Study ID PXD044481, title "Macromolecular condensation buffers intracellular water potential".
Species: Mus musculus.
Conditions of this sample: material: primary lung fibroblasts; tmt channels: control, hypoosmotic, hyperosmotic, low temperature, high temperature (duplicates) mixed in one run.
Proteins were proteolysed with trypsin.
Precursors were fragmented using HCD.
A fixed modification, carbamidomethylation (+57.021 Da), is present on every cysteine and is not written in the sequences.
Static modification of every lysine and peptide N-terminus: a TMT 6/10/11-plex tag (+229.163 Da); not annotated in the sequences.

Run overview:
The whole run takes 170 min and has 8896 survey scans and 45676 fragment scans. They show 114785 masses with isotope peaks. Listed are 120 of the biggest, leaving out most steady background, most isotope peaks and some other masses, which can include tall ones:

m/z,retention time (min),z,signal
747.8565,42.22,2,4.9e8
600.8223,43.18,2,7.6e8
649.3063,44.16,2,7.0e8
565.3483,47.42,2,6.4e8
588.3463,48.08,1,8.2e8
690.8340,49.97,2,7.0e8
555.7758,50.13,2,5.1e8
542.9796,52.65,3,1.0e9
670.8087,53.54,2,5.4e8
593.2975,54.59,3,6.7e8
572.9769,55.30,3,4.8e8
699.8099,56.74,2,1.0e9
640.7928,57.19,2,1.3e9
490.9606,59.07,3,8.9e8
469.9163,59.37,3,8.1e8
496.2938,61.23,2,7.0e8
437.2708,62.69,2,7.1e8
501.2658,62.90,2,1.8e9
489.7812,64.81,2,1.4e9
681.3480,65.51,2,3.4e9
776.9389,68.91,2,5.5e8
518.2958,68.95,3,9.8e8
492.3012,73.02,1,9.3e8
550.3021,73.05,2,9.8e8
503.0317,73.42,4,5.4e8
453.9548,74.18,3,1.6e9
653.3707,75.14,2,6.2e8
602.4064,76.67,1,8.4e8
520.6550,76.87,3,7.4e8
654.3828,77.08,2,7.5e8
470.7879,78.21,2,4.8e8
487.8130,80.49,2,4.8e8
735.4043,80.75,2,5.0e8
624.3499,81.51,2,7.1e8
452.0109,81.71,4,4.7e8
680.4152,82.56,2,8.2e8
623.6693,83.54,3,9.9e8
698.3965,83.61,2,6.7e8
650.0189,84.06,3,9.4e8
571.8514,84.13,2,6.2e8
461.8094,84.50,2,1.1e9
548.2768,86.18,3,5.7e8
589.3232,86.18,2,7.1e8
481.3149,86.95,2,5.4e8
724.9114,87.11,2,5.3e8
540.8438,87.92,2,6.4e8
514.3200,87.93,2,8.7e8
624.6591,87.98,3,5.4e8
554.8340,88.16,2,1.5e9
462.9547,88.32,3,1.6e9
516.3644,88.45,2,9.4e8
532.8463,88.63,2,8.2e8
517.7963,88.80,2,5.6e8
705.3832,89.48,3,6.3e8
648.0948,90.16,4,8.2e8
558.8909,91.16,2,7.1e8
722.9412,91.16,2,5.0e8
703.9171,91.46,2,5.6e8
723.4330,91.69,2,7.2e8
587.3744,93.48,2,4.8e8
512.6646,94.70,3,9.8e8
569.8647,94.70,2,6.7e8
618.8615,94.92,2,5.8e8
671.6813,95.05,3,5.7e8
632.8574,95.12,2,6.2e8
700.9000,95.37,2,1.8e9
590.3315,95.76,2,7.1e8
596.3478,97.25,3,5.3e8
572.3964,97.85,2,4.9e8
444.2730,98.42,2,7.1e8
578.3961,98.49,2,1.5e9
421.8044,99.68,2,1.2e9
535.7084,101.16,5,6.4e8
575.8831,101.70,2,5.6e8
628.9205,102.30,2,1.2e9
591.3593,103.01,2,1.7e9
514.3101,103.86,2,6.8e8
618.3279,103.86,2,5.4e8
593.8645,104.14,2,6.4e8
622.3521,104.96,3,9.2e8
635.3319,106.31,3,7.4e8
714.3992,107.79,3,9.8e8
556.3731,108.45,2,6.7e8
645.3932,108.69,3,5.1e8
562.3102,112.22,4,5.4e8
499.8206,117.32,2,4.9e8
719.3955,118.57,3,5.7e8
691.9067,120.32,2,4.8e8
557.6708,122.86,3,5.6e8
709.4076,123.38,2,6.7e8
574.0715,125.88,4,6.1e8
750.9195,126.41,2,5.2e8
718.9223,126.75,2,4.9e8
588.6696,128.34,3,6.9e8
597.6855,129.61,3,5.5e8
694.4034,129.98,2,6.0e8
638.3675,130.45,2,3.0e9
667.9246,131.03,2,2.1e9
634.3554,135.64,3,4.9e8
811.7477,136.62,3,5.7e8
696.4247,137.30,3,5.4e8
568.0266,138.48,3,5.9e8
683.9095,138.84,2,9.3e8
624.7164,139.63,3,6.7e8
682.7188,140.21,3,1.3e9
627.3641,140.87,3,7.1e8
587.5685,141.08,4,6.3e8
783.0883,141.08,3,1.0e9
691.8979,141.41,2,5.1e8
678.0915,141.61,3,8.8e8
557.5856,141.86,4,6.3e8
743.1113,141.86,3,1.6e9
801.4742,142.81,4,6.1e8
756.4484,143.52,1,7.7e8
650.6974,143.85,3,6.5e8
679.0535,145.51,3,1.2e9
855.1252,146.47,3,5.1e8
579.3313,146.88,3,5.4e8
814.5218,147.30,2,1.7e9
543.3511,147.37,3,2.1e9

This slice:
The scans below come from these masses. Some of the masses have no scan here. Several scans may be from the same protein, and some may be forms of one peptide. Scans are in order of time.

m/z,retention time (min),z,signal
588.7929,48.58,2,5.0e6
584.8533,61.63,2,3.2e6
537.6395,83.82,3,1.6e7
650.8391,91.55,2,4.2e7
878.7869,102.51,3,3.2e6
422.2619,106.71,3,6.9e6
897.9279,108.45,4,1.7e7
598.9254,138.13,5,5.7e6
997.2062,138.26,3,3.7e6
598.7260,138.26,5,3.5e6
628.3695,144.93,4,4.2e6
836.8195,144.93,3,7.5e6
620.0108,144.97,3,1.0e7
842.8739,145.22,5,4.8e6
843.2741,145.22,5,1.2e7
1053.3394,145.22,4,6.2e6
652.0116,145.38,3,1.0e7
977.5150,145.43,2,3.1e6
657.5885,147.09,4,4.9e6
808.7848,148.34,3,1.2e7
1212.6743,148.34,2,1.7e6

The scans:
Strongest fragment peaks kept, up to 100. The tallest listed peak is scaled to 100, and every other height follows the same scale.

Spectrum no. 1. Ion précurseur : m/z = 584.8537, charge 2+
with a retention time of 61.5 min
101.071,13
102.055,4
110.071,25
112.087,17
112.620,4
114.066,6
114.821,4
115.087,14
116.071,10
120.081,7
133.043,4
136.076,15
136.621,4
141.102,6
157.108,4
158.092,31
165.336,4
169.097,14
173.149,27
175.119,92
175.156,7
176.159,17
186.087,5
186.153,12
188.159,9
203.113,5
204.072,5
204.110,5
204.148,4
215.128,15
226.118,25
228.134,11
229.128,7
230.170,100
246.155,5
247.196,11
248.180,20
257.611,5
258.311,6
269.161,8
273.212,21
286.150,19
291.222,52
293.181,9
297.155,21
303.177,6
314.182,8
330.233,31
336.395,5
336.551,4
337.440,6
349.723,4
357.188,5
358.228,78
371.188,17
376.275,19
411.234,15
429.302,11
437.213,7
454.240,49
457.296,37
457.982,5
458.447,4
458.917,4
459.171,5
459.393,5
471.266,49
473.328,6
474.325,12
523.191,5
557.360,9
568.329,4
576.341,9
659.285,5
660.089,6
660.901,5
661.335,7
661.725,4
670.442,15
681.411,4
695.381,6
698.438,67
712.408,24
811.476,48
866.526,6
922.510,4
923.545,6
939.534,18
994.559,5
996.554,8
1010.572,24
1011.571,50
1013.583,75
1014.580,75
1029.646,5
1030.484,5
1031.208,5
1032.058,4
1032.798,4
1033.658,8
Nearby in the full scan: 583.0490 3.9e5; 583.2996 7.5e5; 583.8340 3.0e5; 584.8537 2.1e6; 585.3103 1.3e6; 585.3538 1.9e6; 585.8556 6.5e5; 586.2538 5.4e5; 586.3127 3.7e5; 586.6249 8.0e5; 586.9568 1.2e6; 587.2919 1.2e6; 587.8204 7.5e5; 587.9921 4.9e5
What each peak is:
- 101.071: Imm-Q
- 112.087: Imm-R-NH3
- 157.108: y1-H2O
- 158.092: y1-NH3
- 175.119: y1
- 226.118: int. PAG
- 229.128: y2-NH3
- 230.170: cleaved tag
- 246.155: y2
- 286.150: y3-NH3
- 297.155: int. PAGA
- 303.177: y3
- 330.233: a1
- 357.188: y4-NH3
- 358.228: b1
- 429.302: a2
- 454.240: y5-NH3
- 457.296: b2
- 471.266: y5
- 557.360: a3
- 568.329: b3-NH3
- 576.341: prec-NH3^2
- 670.442: a4
- 681.411: b4-NH3
- 695.381: y7-NH3
- 698.438: b4
- 712.408: y7
- 811.476: y8
- 866.526: b6
- 923.545: b7
Call: QVQIPAGAR
Est. probability: 99%
Protein: ADAM metallopeptidase with thrombospondin type 1 motif 14 (Adamts14, E9PX39)

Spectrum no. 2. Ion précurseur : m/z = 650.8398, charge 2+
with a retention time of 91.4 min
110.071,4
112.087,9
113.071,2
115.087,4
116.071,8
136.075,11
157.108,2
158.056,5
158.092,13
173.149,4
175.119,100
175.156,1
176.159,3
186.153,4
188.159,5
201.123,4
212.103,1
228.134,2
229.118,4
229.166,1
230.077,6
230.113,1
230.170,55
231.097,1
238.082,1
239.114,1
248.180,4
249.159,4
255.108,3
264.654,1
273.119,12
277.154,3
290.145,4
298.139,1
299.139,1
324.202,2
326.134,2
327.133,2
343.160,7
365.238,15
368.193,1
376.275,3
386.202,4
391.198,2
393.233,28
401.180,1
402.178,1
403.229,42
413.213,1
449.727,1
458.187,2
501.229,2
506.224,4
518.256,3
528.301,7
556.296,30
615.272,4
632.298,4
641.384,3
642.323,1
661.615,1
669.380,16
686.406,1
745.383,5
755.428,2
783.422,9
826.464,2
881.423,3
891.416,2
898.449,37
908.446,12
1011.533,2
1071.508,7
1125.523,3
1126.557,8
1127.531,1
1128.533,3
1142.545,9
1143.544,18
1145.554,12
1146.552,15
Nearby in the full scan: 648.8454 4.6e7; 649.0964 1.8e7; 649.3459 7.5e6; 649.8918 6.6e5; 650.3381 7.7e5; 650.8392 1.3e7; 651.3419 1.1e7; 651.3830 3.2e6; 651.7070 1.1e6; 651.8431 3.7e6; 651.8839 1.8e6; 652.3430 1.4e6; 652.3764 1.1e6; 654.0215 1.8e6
What each peak is:
- 112.087: Imm-R-NH3
- 136.075: Imm-Y
- 157.108: y1-H2O
- 158.092: y1-NH3
- 175.119: y1
- 201.123: int. DL-CO
- 228.134: int. LN
- 229.118: int. DL
- 230.077: int. ND
- 230.170: cleaved tag
- 249.159: int. YL-CO
- 273.119: y2-NH3
- 277.154: int. YL
- 290.145: y2
- 343.160: int. LND
- 365.238: a1
- 386.202: y3-NH3
- 391.198: int. YLN
- 393.233: b1
- 403.229: y3
- 458.187: int. NDLD
- 501.229: y4-NH3
- 506.224: int. YLND
- 518.256: y4
- 528.301: a2
- 556.296: b2
- 615.272: y5-NH3
- 632.298: y5
- 641.384: a3
- 642.323: prec-NH3^2
- 669.380: b3
- 745.383: y6
- 755.428: a4
- 783.422: b4
- 881.423: b5-NH3
- 891.416: y7-NH3
- 898.449: b5
- 908.446: y7
- 1011.533: b6
- 1126.557: b7
Call: YYLNDLDR
Est. probability: 99%
Protein: Guanine nucleotide-binding protein G(q) subunit alpha (Gnaq, P21279) (or a close relative)

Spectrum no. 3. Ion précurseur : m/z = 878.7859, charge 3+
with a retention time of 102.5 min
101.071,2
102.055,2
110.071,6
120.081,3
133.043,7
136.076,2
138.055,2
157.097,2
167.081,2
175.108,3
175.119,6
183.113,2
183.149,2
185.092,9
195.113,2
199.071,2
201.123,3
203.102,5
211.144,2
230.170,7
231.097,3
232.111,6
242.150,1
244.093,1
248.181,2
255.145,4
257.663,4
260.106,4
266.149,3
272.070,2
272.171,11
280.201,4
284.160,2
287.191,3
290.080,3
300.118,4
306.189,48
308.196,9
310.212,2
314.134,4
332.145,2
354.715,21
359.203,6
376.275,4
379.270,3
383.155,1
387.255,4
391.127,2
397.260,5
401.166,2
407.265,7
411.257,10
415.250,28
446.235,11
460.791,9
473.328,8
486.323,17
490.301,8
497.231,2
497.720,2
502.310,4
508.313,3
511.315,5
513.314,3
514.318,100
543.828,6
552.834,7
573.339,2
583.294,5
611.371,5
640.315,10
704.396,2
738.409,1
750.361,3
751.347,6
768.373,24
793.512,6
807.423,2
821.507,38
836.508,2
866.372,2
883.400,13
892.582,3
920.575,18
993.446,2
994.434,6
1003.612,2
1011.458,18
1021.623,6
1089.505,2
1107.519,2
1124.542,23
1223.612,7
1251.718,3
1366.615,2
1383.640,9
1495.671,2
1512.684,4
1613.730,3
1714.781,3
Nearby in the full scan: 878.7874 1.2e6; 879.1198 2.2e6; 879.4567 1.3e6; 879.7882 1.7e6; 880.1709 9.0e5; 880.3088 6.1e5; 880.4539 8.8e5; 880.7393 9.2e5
What each peak is:
- 101.071: Imm-Q
- 102.055: Imm-E
- 110.071: Imm-H
- 133.043: Imm-C(cam)
- 157.097: int. SP-CO
- 167.081: int. SP-H2O
- 175.108: int. TT-CO
- 175.119: y1
- 183.113: int. VT-H2O
- 183.149: int. PL-CO
- 185.092: int. SP
- 195.113: int. PP
- 201.123: int. VT
- 203.102: int. TT
- 211.144: int. PL
- 230.170: cleaved tag
- 231.097: int. TE
- 232.111: int. CV-CO
- 242.150: int. IQ
- 244.093: int. QD
- 255.145: y2-NH3
- 260.106: int. CV
- 272.070: int. EC-H2O
- 272.171: y2
- 287.191: b1
- 290.080: int. EC
- 308.196: int. PPL
- 310.212: int. PLV
- 314.134: int. TTE-H2O
- 332.145: int. TTE
- 359.203: y3
- 387.255: a2
- 391.127: int. TEC
- 407.265: int. VPPL
- 411.257: int. PLVT
- 415.250: b2
- 446.235: y4
- 486.323: a3
- 497.231: y9-H2O^2
- 497.720: y9-NH3^2
- 508.313: int. PPLVT
- 514.318: b3
- 583.294: y5
- 611.371: b4
- 640.315: y6
- 750.361: y7-H2O
- 751.347: y7-NH3
- 768.373: y7
- 793.512: a6
- 821.507: b6
- 866.372: y8-NH3
- 883.400: y8
- 892.582: a7
- 920.575: b7
- 993.446: y9-H2O
- 994.434: y9-NH3
- 1003.612: b8-H2O
- 1011.458: y9
- 1021.623: b8
- 1107.519: y10-NH3
- 1124.542: y10
- 1223.612: y11
- 1251.718: b10
- 1366.615: y12-NH3
- 1383.640: y12
- 1512.684: y13
- 1613.730: y14
- 1714.781: y15
Call: GQVPPLVTTECVIQDQGHSSPR
Est. probability: 99%
Protein: SEC24 homolog D, COPII coat complex component (Sec24d, Q6NXL1)

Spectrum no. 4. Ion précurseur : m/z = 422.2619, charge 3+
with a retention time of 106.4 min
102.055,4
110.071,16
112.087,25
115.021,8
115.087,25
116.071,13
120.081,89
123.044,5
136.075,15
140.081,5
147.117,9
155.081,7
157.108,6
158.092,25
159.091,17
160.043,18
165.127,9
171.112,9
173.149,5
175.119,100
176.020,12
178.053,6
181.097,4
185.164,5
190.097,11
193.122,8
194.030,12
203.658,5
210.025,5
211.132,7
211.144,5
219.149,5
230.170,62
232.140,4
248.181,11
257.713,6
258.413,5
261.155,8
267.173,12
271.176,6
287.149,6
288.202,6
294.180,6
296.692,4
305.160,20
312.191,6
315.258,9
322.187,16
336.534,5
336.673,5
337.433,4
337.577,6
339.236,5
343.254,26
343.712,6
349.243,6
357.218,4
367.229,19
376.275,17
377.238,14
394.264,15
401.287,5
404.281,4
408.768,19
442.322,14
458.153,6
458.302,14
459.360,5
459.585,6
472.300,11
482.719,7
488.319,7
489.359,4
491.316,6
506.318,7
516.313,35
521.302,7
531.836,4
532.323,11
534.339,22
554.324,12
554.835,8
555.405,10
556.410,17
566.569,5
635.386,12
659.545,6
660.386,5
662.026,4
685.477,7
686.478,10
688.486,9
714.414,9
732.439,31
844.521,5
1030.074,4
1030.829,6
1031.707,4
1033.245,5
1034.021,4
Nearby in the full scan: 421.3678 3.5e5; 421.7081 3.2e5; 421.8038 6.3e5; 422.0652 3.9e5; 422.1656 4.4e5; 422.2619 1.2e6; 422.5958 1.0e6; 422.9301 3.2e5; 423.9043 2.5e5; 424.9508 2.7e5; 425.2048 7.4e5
What each peak is:
- 112.087: Imm-R-NH3
- 120.081: Imm-F
- 157.108: y1-H2O
- 158.092: y1-NH3
- 175.119: y1
- 211.132: y3^2
- 230.170: cleaved tag
- 267.173: b2^2
- 294.180: int. PTL-H2O
- 305.160: y2-NH3
- 312.191: int. PTL
- 322.187: y2
- 349.243: a1
- 357.218: b4-H2O^2
- 377.238: b1
- 472.300: b6^2
- 516.313: b2-NH3
- 534.339: y4
- 635.386: y5
- 714.414: b4-NH3
- 732.439: y6
- 844.521: b5
Call: FRPTLVFR
Est. probability: 99%
Protein: 4-aminobutyrate aminotransferase, mitochondrial (Abat, P61922)

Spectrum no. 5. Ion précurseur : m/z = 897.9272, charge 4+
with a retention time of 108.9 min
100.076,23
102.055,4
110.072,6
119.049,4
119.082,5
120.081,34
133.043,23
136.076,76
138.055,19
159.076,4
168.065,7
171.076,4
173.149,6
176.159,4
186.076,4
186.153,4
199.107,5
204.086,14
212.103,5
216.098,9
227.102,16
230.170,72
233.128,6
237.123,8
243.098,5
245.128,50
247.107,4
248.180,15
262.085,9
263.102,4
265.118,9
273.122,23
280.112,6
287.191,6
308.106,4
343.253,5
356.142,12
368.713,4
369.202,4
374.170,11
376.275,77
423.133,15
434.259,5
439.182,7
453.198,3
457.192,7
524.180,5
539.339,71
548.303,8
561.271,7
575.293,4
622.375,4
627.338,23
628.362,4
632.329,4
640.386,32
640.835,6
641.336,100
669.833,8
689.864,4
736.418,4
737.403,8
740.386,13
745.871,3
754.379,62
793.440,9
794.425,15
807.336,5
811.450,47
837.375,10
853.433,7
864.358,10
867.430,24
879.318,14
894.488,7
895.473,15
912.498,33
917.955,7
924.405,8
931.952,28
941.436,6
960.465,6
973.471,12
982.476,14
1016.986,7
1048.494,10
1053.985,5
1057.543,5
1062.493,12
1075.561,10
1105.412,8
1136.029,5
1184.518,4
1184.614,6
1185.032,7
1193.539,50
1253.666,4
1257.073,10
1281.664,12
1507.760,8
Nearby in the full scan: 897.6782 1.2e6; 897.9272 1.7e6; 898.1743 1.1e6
What each peak is: none
Call: no reliable match

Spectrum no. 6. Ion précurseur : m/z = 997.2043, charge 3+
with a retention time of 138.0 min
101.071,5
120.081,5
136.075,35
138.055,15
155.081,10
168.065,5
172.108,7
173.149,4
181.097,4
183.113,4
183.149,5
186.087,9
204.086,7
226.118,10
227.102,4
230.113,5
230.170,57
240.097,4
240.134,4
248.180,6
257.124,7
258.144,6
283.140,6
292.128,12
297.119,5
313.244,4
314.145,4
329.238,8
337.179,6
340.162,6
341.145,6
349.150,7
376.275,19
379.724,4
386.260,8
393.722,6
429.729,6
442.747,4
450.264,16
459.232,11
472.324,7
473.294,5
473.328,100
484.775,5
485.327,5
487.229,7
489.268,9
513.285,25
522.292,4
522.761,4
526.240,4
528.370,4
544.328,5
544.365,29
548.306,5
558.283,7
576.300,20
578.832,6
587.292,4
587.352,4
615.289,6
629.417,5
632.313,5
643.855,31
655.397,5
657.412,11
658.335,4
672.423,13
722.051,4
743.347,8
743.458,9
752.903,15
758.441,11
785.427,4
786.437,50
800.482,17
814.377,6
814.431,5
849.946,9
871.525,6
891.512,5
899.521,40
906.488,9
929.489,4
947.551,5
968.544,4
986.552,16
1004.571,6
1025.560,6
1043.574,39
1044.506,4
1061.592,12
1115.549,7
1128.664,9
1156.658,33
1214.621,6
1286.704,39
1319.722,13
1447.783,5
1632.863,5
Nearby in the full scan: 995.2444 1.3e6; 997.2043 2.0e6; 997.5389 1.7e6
What each peak is:
- 101.071: Imm-Q
- 120.081: Imm-F
- 136.075: Imm-Y
- 155.081: int. PG
- 186.087: int. QG
- 226.118: int. GAP
- 230.170: cleaved tag
- 240.134: int. ISG-H2O
- 257.124: int. QGA
- 258.144: int. ISG
- 283.140: int. GAPG
- 292.128: int. YQ
- 314.145: int. QGAG
- 329.238: b1
- 340.162: int. PGAGG
- 349.150: int. YQG
- 376.275: y1
- 473.328: y2
- 487.229: int. PGAGGF
- 489.268: b2
- 544.365: y3
- 548.306: a3
- 576.300: b3
- 643.855: y12^2
- 655.397: y4-NH3
- 672.423: y4
- 743.458: y5
- 758.441: a5
- 786.437: b5
- 800.482: y6
- 871.525: a6
- 899.521: b6
- 947.551: y7
- 968.544: b7-H2O
- 986.552: b7
- 1004.571: y8
- 1025.560: b8-H2O
- 1043.574: b8
- 1061.592: y9
- 1128.664: a9
- 1156.658: b9
- 1286.704: y12
- 1319.722: b10
- 1447.783: b11
- 1632.863: b14
Call: VCSPIISGLYQGAGAPGAGGFGAQAPK
Est. probability: 99%
Protein: Heat shock 70 kDa protein 1A (Hspa1a, Q61696)

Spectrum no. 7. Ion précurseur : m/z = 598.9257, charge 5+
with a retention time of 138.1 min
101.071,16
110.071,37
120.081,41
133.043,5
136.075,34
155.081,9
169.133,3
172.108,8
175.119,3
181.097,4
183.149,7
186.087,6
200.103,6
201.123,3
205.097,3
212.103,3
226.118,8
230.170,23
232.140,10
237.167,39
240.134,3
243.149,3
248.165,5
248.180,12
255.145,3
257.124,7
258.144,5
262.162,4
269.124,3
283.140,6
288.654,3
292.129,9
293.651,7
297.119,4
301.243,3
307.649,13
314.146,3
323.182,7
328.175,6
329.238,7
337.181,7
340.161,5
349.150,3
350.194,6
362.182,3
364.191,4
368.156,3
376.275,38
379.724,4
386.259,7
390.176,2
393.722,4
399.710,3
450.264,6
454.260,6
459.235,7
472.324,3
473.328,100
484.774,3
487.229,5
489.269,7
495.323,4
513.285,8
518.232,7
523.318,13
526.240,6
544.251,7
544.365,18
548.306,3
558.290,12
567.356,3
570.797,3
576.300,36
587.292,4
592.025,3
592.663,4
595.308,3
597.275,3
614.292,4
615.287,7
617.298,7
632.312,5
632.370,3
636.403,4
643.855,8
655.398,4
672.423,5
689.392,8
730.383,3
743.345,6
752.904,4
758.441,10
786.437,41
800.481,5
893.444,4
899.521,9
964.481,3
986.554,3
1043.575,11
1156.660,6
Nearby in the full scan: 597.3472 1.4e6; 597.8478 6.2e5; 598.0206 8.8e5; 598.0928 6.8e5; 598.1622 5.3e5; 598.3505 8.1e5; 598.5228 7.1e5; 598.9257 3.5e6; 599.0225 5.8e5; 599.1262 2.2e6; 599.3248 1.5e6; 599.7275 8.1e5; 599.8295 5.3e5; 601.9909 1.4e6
What each peak is:
- 101.071: Imm-Q
- 120.081: Imm-F
- 133.043: Imm-C(cam)
- 136.075: Imm-Y
- 155.081: int. PG
- 172.108: int. AQ-CO
- 186.087: int. QG
- 200.103: int. AQ
- 201.123: int. IS
- 205.097: int. GF
- 226.118: int. GAP
- 230.170: cleaved tag
- 237.167: y2^2
- 240.134: int. ISG-H2O
- 257.124: int. QGA
- 258.144: int. ISG
- 283.140: int. GAPG
- 292.129: int. YQ
- 301.243: a1
- 314.146: int. QGAG
- 329.238: b1
- 340.161: int. PGAGG
- 349.150: int. YQG
- 376.275: y1
- 473.328: y2
- 487.229: int. PGAGGF
- 489.269: b2
- 544.365: y3
- 548.306: a3
- 558.290: b3-H2O
- 576.300: b3
- 643.855: y12^2
- 655.398: y4-NH3
- 672.423: y4
- 758.441: a5
- 786.437: b5
- 800.481: y6
- 899.521: b6
- 986.554: b7
- 1043.575: b8
- 1156.660: b9
Call: VCSPIISGLYQGAGAPGAGGFGAQAPK isolated at M+1
Est. probability: 99%
Protein: Heat shock 70 kDa protein 1A (Hspa1a, Q61696)

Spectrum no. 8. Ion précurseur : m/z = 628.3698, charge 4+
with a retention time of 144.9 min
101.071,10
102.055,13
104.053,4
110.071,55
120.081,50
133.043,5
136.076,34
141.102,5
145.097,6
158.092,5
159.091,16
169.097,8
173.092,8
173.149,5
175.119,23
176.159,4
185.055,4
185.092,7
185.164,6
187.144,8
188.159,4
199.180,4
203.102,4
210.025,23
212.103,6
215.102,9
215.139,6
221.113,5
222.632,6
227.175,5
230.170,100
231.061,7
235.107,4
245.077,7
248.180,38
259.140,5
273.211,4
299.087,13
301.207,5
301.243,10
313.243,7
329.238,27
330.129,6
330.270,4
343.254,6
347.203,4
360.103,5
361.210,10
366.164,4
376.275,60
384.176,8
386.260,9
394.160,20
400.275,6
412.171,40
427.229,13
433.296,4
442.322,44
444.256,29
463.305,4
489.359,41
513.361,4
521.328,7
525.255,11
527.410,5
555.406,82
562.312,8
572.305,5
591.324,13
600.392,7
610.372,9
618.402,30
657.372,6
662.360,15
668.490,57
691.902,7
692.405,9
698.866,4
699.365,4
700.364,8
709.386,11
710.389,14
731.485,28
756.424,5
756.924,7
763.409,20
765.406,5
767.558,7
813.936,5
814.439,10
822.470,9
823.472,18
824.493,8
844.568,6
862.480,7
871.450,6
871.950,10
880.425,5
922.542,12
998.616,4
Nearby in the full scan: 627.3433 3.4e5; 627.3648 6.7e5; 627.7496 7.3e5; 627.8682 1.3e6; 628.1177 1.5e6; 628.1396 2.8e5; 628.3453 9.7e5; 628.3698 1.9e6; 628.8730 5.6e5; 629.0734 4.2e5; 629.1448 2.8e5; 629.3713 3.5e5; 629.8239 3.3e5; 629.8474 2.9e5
What each peak is:
- 102.055: Imm-E
- 120.081: Imm-F
- 136.076: Imm-Y
- 158.092: y1-NH3
- 175.119: y1
- 222.632: y4^2
- 230.170: cleaved tag
- 259.140: y2-NH3
- 301.243: a1
- 329.238: b1
- 330.129: int. VDD
- 347.203: y3
- 360.103: int. DDE
- 427.229: y4-NH3
- 442.322: b2
- 444.256: y4
- 527.410: a3
- 555.406: b3
- 591.324: y5
- 610.372: y9^2
- 662.360: y6
- 668.490: b4
- 691.902: y10^2
- 692.405: y10^2 13C
- 756.424: y11^2
- 756.924: y11^2 13C
- 763.409: y7
- 767.558: b5
- 813.936: y12^2
- 814.439: y12^2 13C
- 862.480: y8
- 871.450: y13^2
- 871.950: y13^2 13C
Call: VLLLVDDEYKVTAFPATR isolated at M+2
Est. probability: 99%
Protein: Isoform 2 of ER membrane protein complex subunit 1 (Emc1, Q8C7X2-2) (or a close relative)

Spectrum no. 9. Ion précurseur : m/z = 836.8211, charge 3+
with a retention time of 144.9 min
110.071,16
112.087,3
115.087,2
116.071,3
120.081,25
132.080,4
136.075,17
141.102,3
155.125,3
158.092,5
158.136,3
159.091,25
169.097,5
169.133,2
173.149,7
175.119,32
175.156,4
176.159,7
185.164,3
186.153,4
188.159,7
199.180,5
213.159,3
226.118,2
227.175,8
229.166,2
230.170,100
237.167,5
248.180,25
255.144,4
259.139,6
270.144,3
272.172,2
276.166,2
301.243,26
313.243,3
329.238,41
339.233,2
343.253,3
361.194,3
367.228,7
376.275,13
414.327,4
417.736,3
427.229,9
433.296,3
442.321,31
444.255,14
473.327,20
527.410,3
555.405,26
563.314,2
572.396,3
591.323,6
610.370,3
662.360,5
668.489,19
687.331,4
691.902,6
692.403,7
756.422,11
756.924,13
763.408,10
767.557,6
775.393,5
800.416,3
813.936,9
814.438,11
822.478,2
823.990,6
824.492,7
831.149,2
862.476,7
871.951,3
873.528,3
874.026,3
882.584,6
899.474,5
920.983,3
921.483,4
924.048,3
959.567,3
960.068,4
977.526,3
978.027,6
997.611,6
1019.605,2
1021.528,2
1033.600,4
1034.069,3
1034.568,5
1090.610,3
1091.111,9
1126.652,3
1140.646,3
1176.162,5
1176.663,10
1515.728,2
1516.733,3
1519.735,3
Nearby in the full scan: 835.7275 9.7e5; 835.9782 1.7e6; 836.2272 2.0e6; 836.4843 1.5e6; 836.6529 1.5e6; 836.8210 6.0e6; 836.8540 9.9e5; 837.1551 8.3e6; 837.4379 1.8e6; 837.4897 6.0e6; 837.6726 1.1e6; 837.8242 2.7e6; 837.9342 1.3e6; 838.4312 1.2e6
What each peak is:
- 112.087: Imm-R-NH3
- 120.081: Imm-F
- 136.075: Imm-Y
- 141.102: int. PA-CO
- 158.092: y1-NH3
- 169.097: int. PA
- 175.119: y1
- 185.164: int. LV-CO
- 199.180: int. LL-CO
- 213.159: int. LV
- 227.175: int. LL
- 230.170: cleaved tag
- 259.139: y2-NH3
- 270.144: int. PAT
- 276.166: y2
- 301.243: a1
- 329.238: b1
- 414.327: a2
- 427.229: y4-NH3
- 442.321: b2
- 444.255: y4
- 527.410: a3
- 555.405: b3
- 591.323: y5
- 610.370: y9^2
- 662.360: y6
- 668.489: b4
- 691.902: y10^2
- 692.403: y10^2 13C
- 756.422: y11^2
- 756.924: y11^2 13C
- 763.408: y7
- 767.557: b5
- 813.936: y12^2
- 814.438: y12^2 13C
- 823.990: b10^2
- 824.492: b10^2 13C
- 831.149: prec-NH3^3
- 862.476: y8
- 873.528: b11^2
- 874.026: b11^2 13C
- 882.584: b6
- 920.983: y14^2
- 921.483: y14^2 13C
- 924.048: b12^2
- 959.567: b13^2
- 960.068: b13^2 13C
- 977.526: y15^2
- 978.027: y15^2 13C
- 997.611: b7
- 1034.069: y16^2
- 1034.568: y16^2 13C
- 1090.610: y17^2
- 1126.652: b8
Call: VLLLVDDEYKVTAFPATR
Est. probability: 99%
Protein: Isoform 2 of ER membrane protein complex subunit 1 (Emc1, Q8C7X2-2) (or a close relative)

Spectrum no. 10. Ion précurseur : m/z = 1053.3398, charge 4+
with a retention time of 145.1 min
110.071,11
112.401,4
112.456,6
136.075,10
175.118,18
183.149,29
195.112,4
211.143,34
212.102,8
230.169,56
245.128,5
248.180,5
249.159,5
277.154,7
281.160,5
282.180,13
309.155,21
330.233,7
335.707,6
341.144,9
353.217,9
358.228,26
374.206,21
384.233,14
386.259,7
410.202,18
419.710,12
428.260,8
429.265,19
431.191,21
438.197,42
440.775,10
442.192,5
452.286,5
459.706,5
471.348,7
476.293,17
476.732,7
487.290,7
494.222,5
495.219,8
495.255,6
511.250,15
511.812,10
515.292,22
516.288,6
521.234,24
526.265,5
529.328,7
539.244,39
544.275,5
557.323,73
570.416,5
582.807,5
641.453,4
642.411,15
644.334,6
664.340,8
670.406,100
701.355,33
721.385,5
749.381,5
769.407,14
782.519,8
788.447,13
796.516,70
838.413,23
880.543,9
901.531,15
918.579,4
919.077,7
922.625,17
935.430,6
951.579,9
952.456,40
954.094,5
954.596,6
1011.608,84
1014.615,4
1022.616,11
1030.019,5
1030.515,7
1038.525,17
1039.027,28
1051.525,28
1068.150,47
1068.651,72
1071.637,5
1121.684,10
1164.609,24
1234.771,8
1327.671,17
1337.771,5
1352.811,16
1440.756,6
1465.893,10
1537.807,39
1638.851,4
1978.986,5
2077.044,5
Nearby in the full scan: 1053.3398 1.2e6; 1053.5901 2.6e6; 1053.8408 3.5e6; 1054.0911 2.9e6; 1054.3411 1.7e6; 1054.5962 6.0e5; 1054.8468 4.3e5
What each peak is:
- 110.071: Imm-H
- 136.075: Imm-Y
- 175.118: y1
- 183.149: int. IP-CO
- 195.112: int. PP
- 211.143: int. IP
- 212.102: int. PN
- 230.169: cleaved tag
- 245.128: int. PF
- 249.159: int. LY-CO
- 277.154: int. LY
- 282.180: int. PLA
- 309.155: int. PPN
- 330.233: a1
- 341.144: int. PNE
- 353.217: int. PLAA
- 358.228: b1
- 374.206: int. PLY
- 419.710: y8^2
- 428.260: y4
- 429.265: b2
- 431.191: int. PFAD
- 438.197: int. PPNE
- 442.192: int. PNET
- 452.286: int. QIPL
- 471.348: int. IK
- 476.732: y9^2
- 487.290: int. PLYL
- 515.292: y5
- 526.265: y10^2
- 529.328: a3
- 539.244: int. PPNET
- 544.275: int. PFADI
- 557.323: b3
- 570.416: int. VIK
- 582.807: y11^2
- 641.453: int. AVIK
- 642.411: a4
- 644.334: y6
- 664.340: y12^2
- 670.406: b4
- 701.355: y7
- 769.407: y14^2
- 796.516: b11^2
- 838.413: y8
- 880.543: b6
- 918.579: b13^2
- 919.077: b13^2 13C
- 935.430: y9-NH3
- 951.579: b7
- 952.456: y9
- 954.094: b14^2
- 954.596: b14^2 13C
- 1011.608: b15^2
- 1022.616: b8
- 1030.019: y19-NH3^2
- 1030.515: y19-NH3^2 13C
- 1038.525: y19^2
- 1039.027: y19^2 13C
- 1051.525: y10
- 1068.150: b16^2
- 1068.651: b16^2 13C
- 1121.684: b9
- 1164.609: y11
- 1234.771: b10
- 1327.671: y12
- 1440.756: y13
- 1537.807: y14
- 1638.851: y15
- 1978.986: y18
Call: QAQIPLAAVIKPFADIPPNETPLYLVNHGESGPVR
Est. probability: 99%
Protein: SEC24 homolog D, COPII coat complex component (Sec24d, Q6NXL1)

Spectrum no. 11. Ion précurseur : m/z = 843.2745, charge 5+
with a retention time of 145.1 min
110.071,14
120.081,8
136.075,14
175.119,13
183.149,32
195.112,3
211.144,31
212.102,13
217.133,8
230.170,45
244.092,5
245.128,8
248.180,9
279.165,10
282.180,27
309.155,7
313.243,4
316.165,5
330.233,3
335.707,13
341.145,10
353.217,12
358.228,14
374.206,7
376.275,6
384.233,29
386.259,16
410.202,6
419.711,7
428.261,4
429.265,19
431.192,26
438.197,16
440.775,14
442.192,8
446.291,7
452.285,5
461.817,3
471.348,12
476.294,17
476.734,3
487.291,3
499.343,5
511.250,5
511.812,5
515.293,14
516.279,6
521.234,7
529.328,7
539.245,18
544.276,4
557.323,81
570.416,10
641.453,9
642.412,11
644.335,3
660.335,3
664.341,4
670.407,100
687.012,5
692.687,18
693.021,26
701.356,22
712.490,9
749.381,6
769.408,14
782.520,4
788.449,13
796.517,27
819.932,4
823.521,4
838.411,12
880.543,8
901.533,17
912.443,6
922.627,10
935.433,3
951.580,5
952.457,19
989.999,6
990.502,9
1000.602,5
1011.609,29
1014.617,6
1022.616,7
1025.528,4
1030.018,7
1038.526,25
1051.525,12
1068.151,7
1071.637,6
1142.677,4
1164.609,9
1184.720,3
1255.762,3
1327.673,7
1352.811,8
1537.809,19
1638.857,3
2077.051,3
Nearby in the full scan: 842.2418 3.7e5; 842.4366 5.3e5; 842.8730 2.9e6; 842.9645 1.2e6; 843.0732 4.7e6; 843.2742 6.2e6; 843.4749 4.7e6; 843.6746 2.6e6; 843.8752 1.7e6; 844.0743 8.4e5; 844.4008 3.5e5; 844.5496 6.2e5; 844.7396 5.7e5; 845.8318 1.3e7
What each peak is:
- 110.071: Imm-H
- 120.081: Imm-F
- 136.075: Imm-Y
- 175.119: y1
- 183.149: int. IP-CO
- 195.112: int. PP
- 211.144: int. IP
- 212.102: int. PN
- 217.133: int. PF-CO
- 230.170: cleaved tag
- 244.092: int. NE
- 245.128: int. PF
- 282.180: int. PLA
- 309.155: int. PPN
- 316.165: int. PFA
- 330.233: a1
- 341.145: int. PNE
- 353.217: int. PLAA
- 358.228: b1
- 374.206: int. PLY
- 419.711: y8^2
- 428.261: y4
- 429.265: b2
- 431.192: int. PFAD
- 438.197: int. PPNE
- 442.192: int. PNET
- 452.285: int. QIPL
- 471.348: int. IK
- 476.734: y9^2
- 487.291: int. PLYL
- 515.293: y5
- 529.328: a3
- 539.245: int. PPNET
- 544.276: int. PFADI
- 557.323: b3
- 570.416: int. VIK
- 641.453: int. AVIK
- 642.412: a4
- 644.335: y6
- 660.335: y18^3
- 664.341: y12^2
- 670.407: b4
- 692.687: y19^3
- 693.021: y19^3 13C
- 701.356: y7
- 769.408: y14^2
- 796.517: b11^2
- 819.932: y15^2
- 838.411: y8
- 880.543: b6
- 935.433: y9-NH3
- 951.580: b7
- 952.457: y9
- 989.999: y18^2
- 990.502: y18^2 13C
- 1011.609: b15^2
- 1022.616: b8
- 1030.018: y19-NH3^2
- 1038.526: y19^2
- 1051.525: y10
- 1068.151: b16^2
- 1164.609: y11
- 1327.673: y12
- 1537.809: y14
- 1638.857: y15
Call: QAQIPLAAVIKPFADIPPNETPLYLVNHGESGPVR isolated at M+2
Est. probability: 99%
Protein: SEC24 homolog D, COPII coat complex component (Sec24d, Q6NXL1)

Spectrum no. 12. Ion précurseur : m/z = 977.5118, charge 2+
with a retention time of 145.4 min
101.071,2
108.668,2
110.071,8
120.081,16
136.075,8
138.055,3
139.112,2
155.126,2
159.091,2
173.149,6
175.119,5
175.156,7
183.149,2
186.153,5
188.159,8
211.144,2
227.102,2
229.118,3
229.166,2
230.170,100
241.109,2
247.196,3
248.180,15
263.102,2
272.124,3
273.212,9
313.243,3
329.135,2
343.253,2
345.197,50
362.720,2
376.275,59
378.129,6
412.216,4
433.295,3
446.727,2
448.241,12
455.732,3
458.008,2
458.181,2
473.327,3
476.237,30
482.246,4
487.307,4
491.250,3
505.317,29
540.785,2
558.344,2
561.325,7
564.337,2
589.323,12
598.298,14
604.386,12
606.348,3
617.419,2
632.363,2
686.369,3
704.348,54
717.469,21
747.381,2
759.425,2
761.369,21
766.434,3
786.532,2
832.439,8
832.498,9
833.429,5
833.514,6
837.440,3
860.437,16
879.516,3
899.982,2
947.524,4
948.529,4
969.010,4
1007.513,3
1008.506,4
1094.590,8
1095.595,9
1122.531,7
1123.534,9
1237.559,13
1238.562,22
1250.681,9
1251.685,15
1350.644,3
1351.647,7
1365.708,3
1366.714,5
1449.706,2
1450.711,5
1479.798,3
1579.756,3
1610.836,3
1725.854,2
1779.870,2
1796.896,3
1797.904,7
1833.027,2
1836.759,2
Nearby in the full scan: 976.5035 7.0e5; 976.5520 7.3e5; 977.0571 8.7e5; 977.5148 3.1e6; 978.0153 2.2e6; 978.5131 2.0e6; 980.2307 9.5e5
What each peak is:
- 120.081: Imm-F
- 229.118: int. LD
- 230.170: cleaved tag
- 263.102: int. FD
- 272.124: int. DGV
- 345.197: b1
- 376.275: y1
- 378.129: int. FDD
- 448.241: a2
- 476.237: b2
- 487.307: y2-H2O
- 505.317: y2
- 561.325: a3
- 589.323: b3
- 604.386: y3
- 704.348: b4
- 717.469: y4
- 761.369: b5
- 832.439: a6
- 832.498: y5
- 860.437: b6
- 947.524: y6
- 948.529: y6 13C
- 969.010: prec-NH3^2
- 1007.513: b7
- 1094.590: y7
- 1095.595: y7 13C
- 1122.531: b8
- 1123.534: b8 13C
- 1237.559: b9
- 1250.681: y9
- 1350.644: b10
- 1365.708: y10
- 1449.706: b11
Call: DMLDGVFDDLVEK
Est. probability: 99%
Protein: Caspase-12 (Casp12, O08736)

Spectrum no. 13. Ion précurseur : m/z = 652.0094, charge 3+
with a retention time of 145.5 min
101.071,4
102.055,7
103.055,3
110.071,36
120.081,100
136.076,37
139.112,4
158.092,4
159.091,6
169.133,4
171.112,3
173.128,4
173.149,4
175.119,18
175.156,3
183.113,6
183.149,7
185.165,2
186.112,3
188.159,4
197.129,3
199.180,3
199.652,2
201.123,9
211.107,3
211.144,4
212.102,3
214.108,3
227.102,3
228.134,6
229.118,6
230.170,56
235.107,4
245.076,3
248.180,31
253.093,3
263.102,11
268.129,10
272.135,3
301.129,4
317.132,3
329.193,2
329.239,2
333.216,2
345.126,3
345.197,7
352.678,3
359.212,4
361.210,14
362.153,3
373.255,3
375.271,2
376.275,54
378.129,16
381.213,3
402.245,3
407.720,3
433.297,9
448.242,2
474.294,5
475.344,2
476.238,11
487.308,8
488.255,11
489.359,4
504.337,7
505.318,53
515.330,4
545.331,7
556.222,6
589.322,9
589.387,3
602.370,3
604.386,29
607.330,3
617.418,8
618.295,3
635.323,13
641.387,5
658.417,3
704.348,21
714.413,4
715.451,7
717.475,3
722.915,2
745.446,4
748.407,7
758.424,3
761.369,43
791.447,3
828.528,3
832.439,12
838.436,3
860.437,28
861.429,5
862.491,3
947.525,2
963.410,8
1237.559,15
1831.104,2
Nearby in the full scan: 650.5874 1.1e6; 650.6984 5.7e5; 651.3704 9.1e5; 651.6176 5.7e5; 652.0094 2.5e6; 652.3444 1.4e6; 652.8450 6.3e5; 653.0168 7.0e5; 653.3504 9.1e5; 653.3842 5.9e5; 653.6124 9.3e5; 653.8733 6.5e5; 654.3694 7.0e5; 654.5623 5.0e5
The same neutral mass as scan 12, in a different charge state and at about the same time. The peaks in common include scan 12's b5, b6, b9, y1, y2, y3, y4 and y6.
What each peak is:
- 102.055: Imm-E
- 120.081: Imm-F
- 201.123: int. LD-CO
- 229.118: int. LD
- 230.170: cleaved tag
- 235.107: int. FD-CO
- 263.102: int. FD
- 345.197: b1
- 376.275: y1
- 378.129: int. FDD
- 448.242: a2
- 476.238: b2
- 487.308: y2-H2O
- 505.318: y2
- 589.322: b3
- 604.386: y3
- 704.348: b4
- 717.475: y4
- 761.369: b5
- 832.439: a6
- 860.437: b6
- 947.525: y6
- 1237.559: b9
Call: DMLDGVFDDLVEK
Est. probability: 99%
Protein: Caspase-12 (Casp12, O08736)

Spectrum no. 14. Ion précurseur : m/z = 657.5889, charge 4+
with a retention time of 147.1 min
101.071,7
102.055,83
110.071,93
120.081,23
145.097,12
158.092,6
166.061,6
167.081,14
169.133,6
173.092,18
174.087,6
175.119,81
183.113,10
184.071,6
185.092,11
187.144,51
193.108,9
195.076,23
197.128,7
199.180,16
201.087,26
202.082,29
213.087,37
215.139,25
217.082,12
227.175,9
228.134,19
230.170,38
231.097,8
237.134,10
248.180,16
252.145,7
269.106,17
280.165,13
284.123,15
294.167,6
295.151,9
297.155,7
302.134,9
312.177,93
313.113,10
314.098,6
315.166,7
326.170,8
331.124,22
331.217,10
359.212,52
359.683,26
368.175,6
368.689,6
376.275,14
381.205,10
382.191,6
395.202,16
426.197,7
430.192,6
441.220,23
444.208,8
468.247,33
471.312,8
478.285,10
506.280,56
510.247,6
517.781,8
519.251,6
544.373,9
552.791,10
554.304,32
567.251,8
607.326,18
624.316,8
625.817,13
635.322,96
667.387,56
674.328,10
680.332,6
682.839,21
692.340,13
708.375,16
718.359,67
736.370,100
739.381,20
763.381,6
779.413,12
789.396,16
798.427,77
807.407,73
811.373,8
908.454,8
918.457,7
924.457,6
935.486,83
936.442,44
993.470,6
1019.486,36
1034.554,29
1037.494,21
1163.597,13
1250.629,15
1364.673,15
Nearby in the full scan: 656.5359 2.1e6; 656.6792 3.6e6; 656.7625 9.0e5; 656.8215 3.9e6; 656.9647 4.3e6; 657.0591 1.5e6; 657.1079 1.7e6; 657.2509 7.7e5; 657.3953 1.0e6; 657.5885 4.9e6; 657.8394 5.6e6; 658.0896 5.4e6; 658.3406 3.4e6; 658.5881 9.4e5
What each peak is:
- 102.055: Imm-E
- 110.071: Imm-H
- 120.081: Imm-F
- 145.097: int. TA-CO
- 158.092: y1-NH3
- 173.092: int. TA
- 174.087: int. NS-CO
- 175.119: y1
- 184.071: int. NS-H2O
- 187.144: int. TL-CO
- 197.128: int. TL-H2O
- 199.180: int. LL-CO
- 201.087: int. AE
- 202.082: int. NS
- 213.087: int. ET-H2O
- 215.139: int. TL
- 217.082: int. SE
- 227.175: int. LL
- 228.134: int. LN
- 230.170: cleaved tag
- 231.097: int. ET
- 237.134: int. VH
- 269.106: int. HM
- 284.123: int. ETA-H2O
- 294.167: y2-H2O
- 295.151: y2-NH3
- 297.155: int. LNS-H2O
- 302.134: int. ETA
- 312.177: y2
- 313.113: int. NSE-H2O
- 315.166: int. LNS
- 331.124: int. NSE
- 331.217: a1
- 359.212: b1
- 368.175: int. VHM
- 382.191: int. HML
- 430.192: int. NSEV
- 441.220: y3
- 444.208: int. LNSE
- 468.247: y7^2
- 478.285: a2
- 506.280: b2
- 517.781: y8^2
- 554.304: y4
- 607.326: a3
- 625.817: y10^2
- 635.322: b3
- 667.387: y5
- 674.328: y11-NH3^2
- 682.839: y11^2
- 708.375: a4
- 718.359: b4-H2O
- 736.370: b4
- 739.381: y12^2
- 779.413: a5
- 789.396: b5-H2O
- 798.427: y6
- 807.407: b5
- 908.454: a6
- 935.486: y7
- 936.442: b6
- 1019.486: b7-H2O
- 1034.554: y8
- 1037.494: b7
- 1163.597: y9
- 1250.629: y10
- 1364.673: y11
Call: EFETAETLLNSEVHMLLEHR
Est. probability: 99%
Protein: DNA-directed RNA polymerase II subunit RPB4 (Polr2d, Q9D7M8)

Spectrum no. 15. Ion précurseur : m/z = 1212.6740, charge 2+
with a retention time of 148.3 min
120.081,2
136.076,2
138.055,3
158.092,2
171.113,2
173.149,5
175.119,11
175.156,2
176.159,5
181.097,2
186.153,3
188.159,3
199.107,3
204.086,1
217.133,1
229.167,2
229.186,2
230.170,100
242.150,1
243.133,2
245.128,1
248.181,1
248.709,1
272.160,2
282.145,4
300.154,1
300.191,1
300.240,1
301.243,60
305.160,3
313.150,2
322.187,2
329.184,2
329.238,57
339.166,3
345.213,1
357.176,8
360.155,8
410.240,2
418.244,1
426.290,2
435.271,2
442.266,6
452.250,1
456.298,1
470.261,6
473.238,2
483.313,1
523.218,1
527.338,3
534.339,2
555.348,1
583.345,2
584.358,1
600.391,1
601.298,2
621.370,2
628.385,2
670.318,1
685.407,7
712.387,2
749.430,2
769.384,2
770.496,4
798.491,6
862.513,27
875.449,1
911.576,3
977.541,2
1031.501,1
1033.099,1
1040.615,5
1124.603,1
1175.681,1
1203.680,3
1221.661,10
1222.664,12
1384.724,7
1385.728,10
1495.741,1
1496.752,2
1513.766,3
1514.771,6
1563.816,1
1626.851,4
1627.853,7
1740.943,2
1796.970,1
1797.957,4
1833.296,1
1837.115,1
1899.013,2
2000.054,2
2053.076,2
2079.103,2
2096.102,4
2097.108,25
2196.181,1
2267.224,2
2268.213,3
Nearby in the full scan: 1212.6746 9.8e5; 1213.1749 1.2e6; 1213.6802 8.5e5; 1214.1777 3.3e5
What each peak is:
- 120.081: Imm-F
- 136.076: Imm-Y
- 158.092: y1-NH3
- 171.113: int. GI
- 175.119: y1
- 181.097: int. PT-H2O
- 199.107: int. PT
- 217.133: int. PF-CO
- 230.170: cleaved tag
- 242.150: int. LQ
- 243.133: int. IE
- 245.128: int. PF
- 272.160: int. TGI
- 282.145: int. PTT-H2O
- 300.154: int. PTT
- 300.191: int. SVI
- 301.243: a1
- 305.160: y2-NH3
- 322.187: y2
- 329.184: int. LQS
- 329.238: b1
- 357.176: int. DLQ
- 360.155: int. PFD
- 418.244: y3-NH3
- 426.290: b2
- 435.271: y3
- 470.261: int. PTTGI
- 473.238: int. PFDL
- 523.218: int. YPFD
- 527.338: b3
- 534.339: y4
- 583.345: int. PTTGII
- 600.391: a4
- 601.298: int. PFDLQ
- 621.370: y5
- 628.385: b4
- 685.407: b5
- 749.430: y6
- 770.496: a6
- 798.491: b6
- 862.513: y7
- 911.576: b7
- 977.541: y8
- 1040.615: b8
- 1124.603: y9
- 1175.681: a9
- 1203.680: b9
- 1221.661: y10
- 1222.664: y10 13C
- 1384.724: y11
- 1385.728: y11 13C
- 1496.752: y12-NH3
- 1513.766: y12
- 1626.851: y13
- 1627.853: y13 13C
- 1796.970: y15
- 2096.102: y18
Call: VPTTGIIEYPFDLQSVIFR
Est. probability: 99%
Protein: Guanine nucleotide-binding protein G(q) subunit alpha (Gnaq, P21279)

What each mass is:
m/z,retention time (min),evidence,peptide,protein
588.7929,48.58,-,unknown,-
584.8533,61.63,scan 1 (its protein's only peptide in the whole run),QVQIPAGAR,Adamts14 (rests on one peptide)
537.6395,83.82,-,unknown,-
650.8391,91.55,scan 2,YYLNDLDR,Gnaq (or a close relative)
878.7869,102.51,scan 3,GQVPPLVTTECVIQDQGHSSPR,Sec24d
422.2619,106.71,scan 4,FRPTLVFR,Abat
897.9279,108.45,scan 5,unknown,-
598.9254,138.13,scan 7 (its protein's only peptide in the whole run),VCSPIISGLYQGAGAPGAGGFGAQAPK isolated at M+1,Hspa1a (rests on one peptide)
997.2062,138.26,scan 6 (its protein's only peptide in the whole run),VCSPIISGLYQGAGAPGAGGFGAQAPK,Hspa1a (rests on one peptide)
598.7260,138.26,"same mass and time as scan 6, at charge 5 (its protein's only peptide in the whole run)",VCSPIISGLYQGAGAPGAGGFGAQAPK,Hspa1a (rests on one peptide)
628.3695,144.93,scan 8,VLLLVDDEYKVTAFPATR isolated at M+2,Emc1 (or a close relative)
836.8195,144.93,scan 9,VLLLVDDEYKVTAFPATR,Emc1 (or a close relative)
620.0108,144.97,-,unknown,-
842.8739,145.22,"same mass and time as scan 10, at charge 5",QAQIPLAAVIKPFADIPPNETPLYLVNHGESGPVR,Sec24d
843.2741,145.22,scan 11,QAQIPLAAVIKPFADIPPNETPLYLVNHGESGPVR isolated at M+2,Sec24d
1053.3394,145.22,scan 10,QAQIPLAAVIKPFADIPPNETPLYLVNHGESGPVR,Sec24d
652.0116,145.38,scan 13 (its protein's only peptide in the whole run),DMLDGVFDDLVEK,Casp12 (rests on one peptide)
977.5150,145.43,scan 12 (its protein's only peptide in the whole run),DMLDGVFDDLVEK,Casp12 (rests on one peptide)
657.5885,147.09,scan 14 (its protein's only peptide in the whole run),EFETAETLLNSEVHMLLEHR,Polr2d (rests on one peptide)
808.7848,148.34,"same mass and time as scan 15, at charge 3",VPTTGIIEYPFDLQSVIFR,Gnaq
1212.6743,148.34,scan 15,VPTTGIIEYPFDLQSVIFR,Gnaq

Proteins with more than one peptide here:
- Scans 2 and 15: 2 peptides of Guanine nucleotide-binding protein G(q) subunit alpha (Gnaq, P21279). These scans cover residues 159-166 and 184-202 of its 359 residues. 1 of the peptides could also come from a close relative.
- Scans 3, 10 and 11: 2 peptides of SEC24 homolog D, COPII coat complex component (Sec24d, Q6NXL1). These scans cover residues 289-310 and 328-362 of its 1032 residues.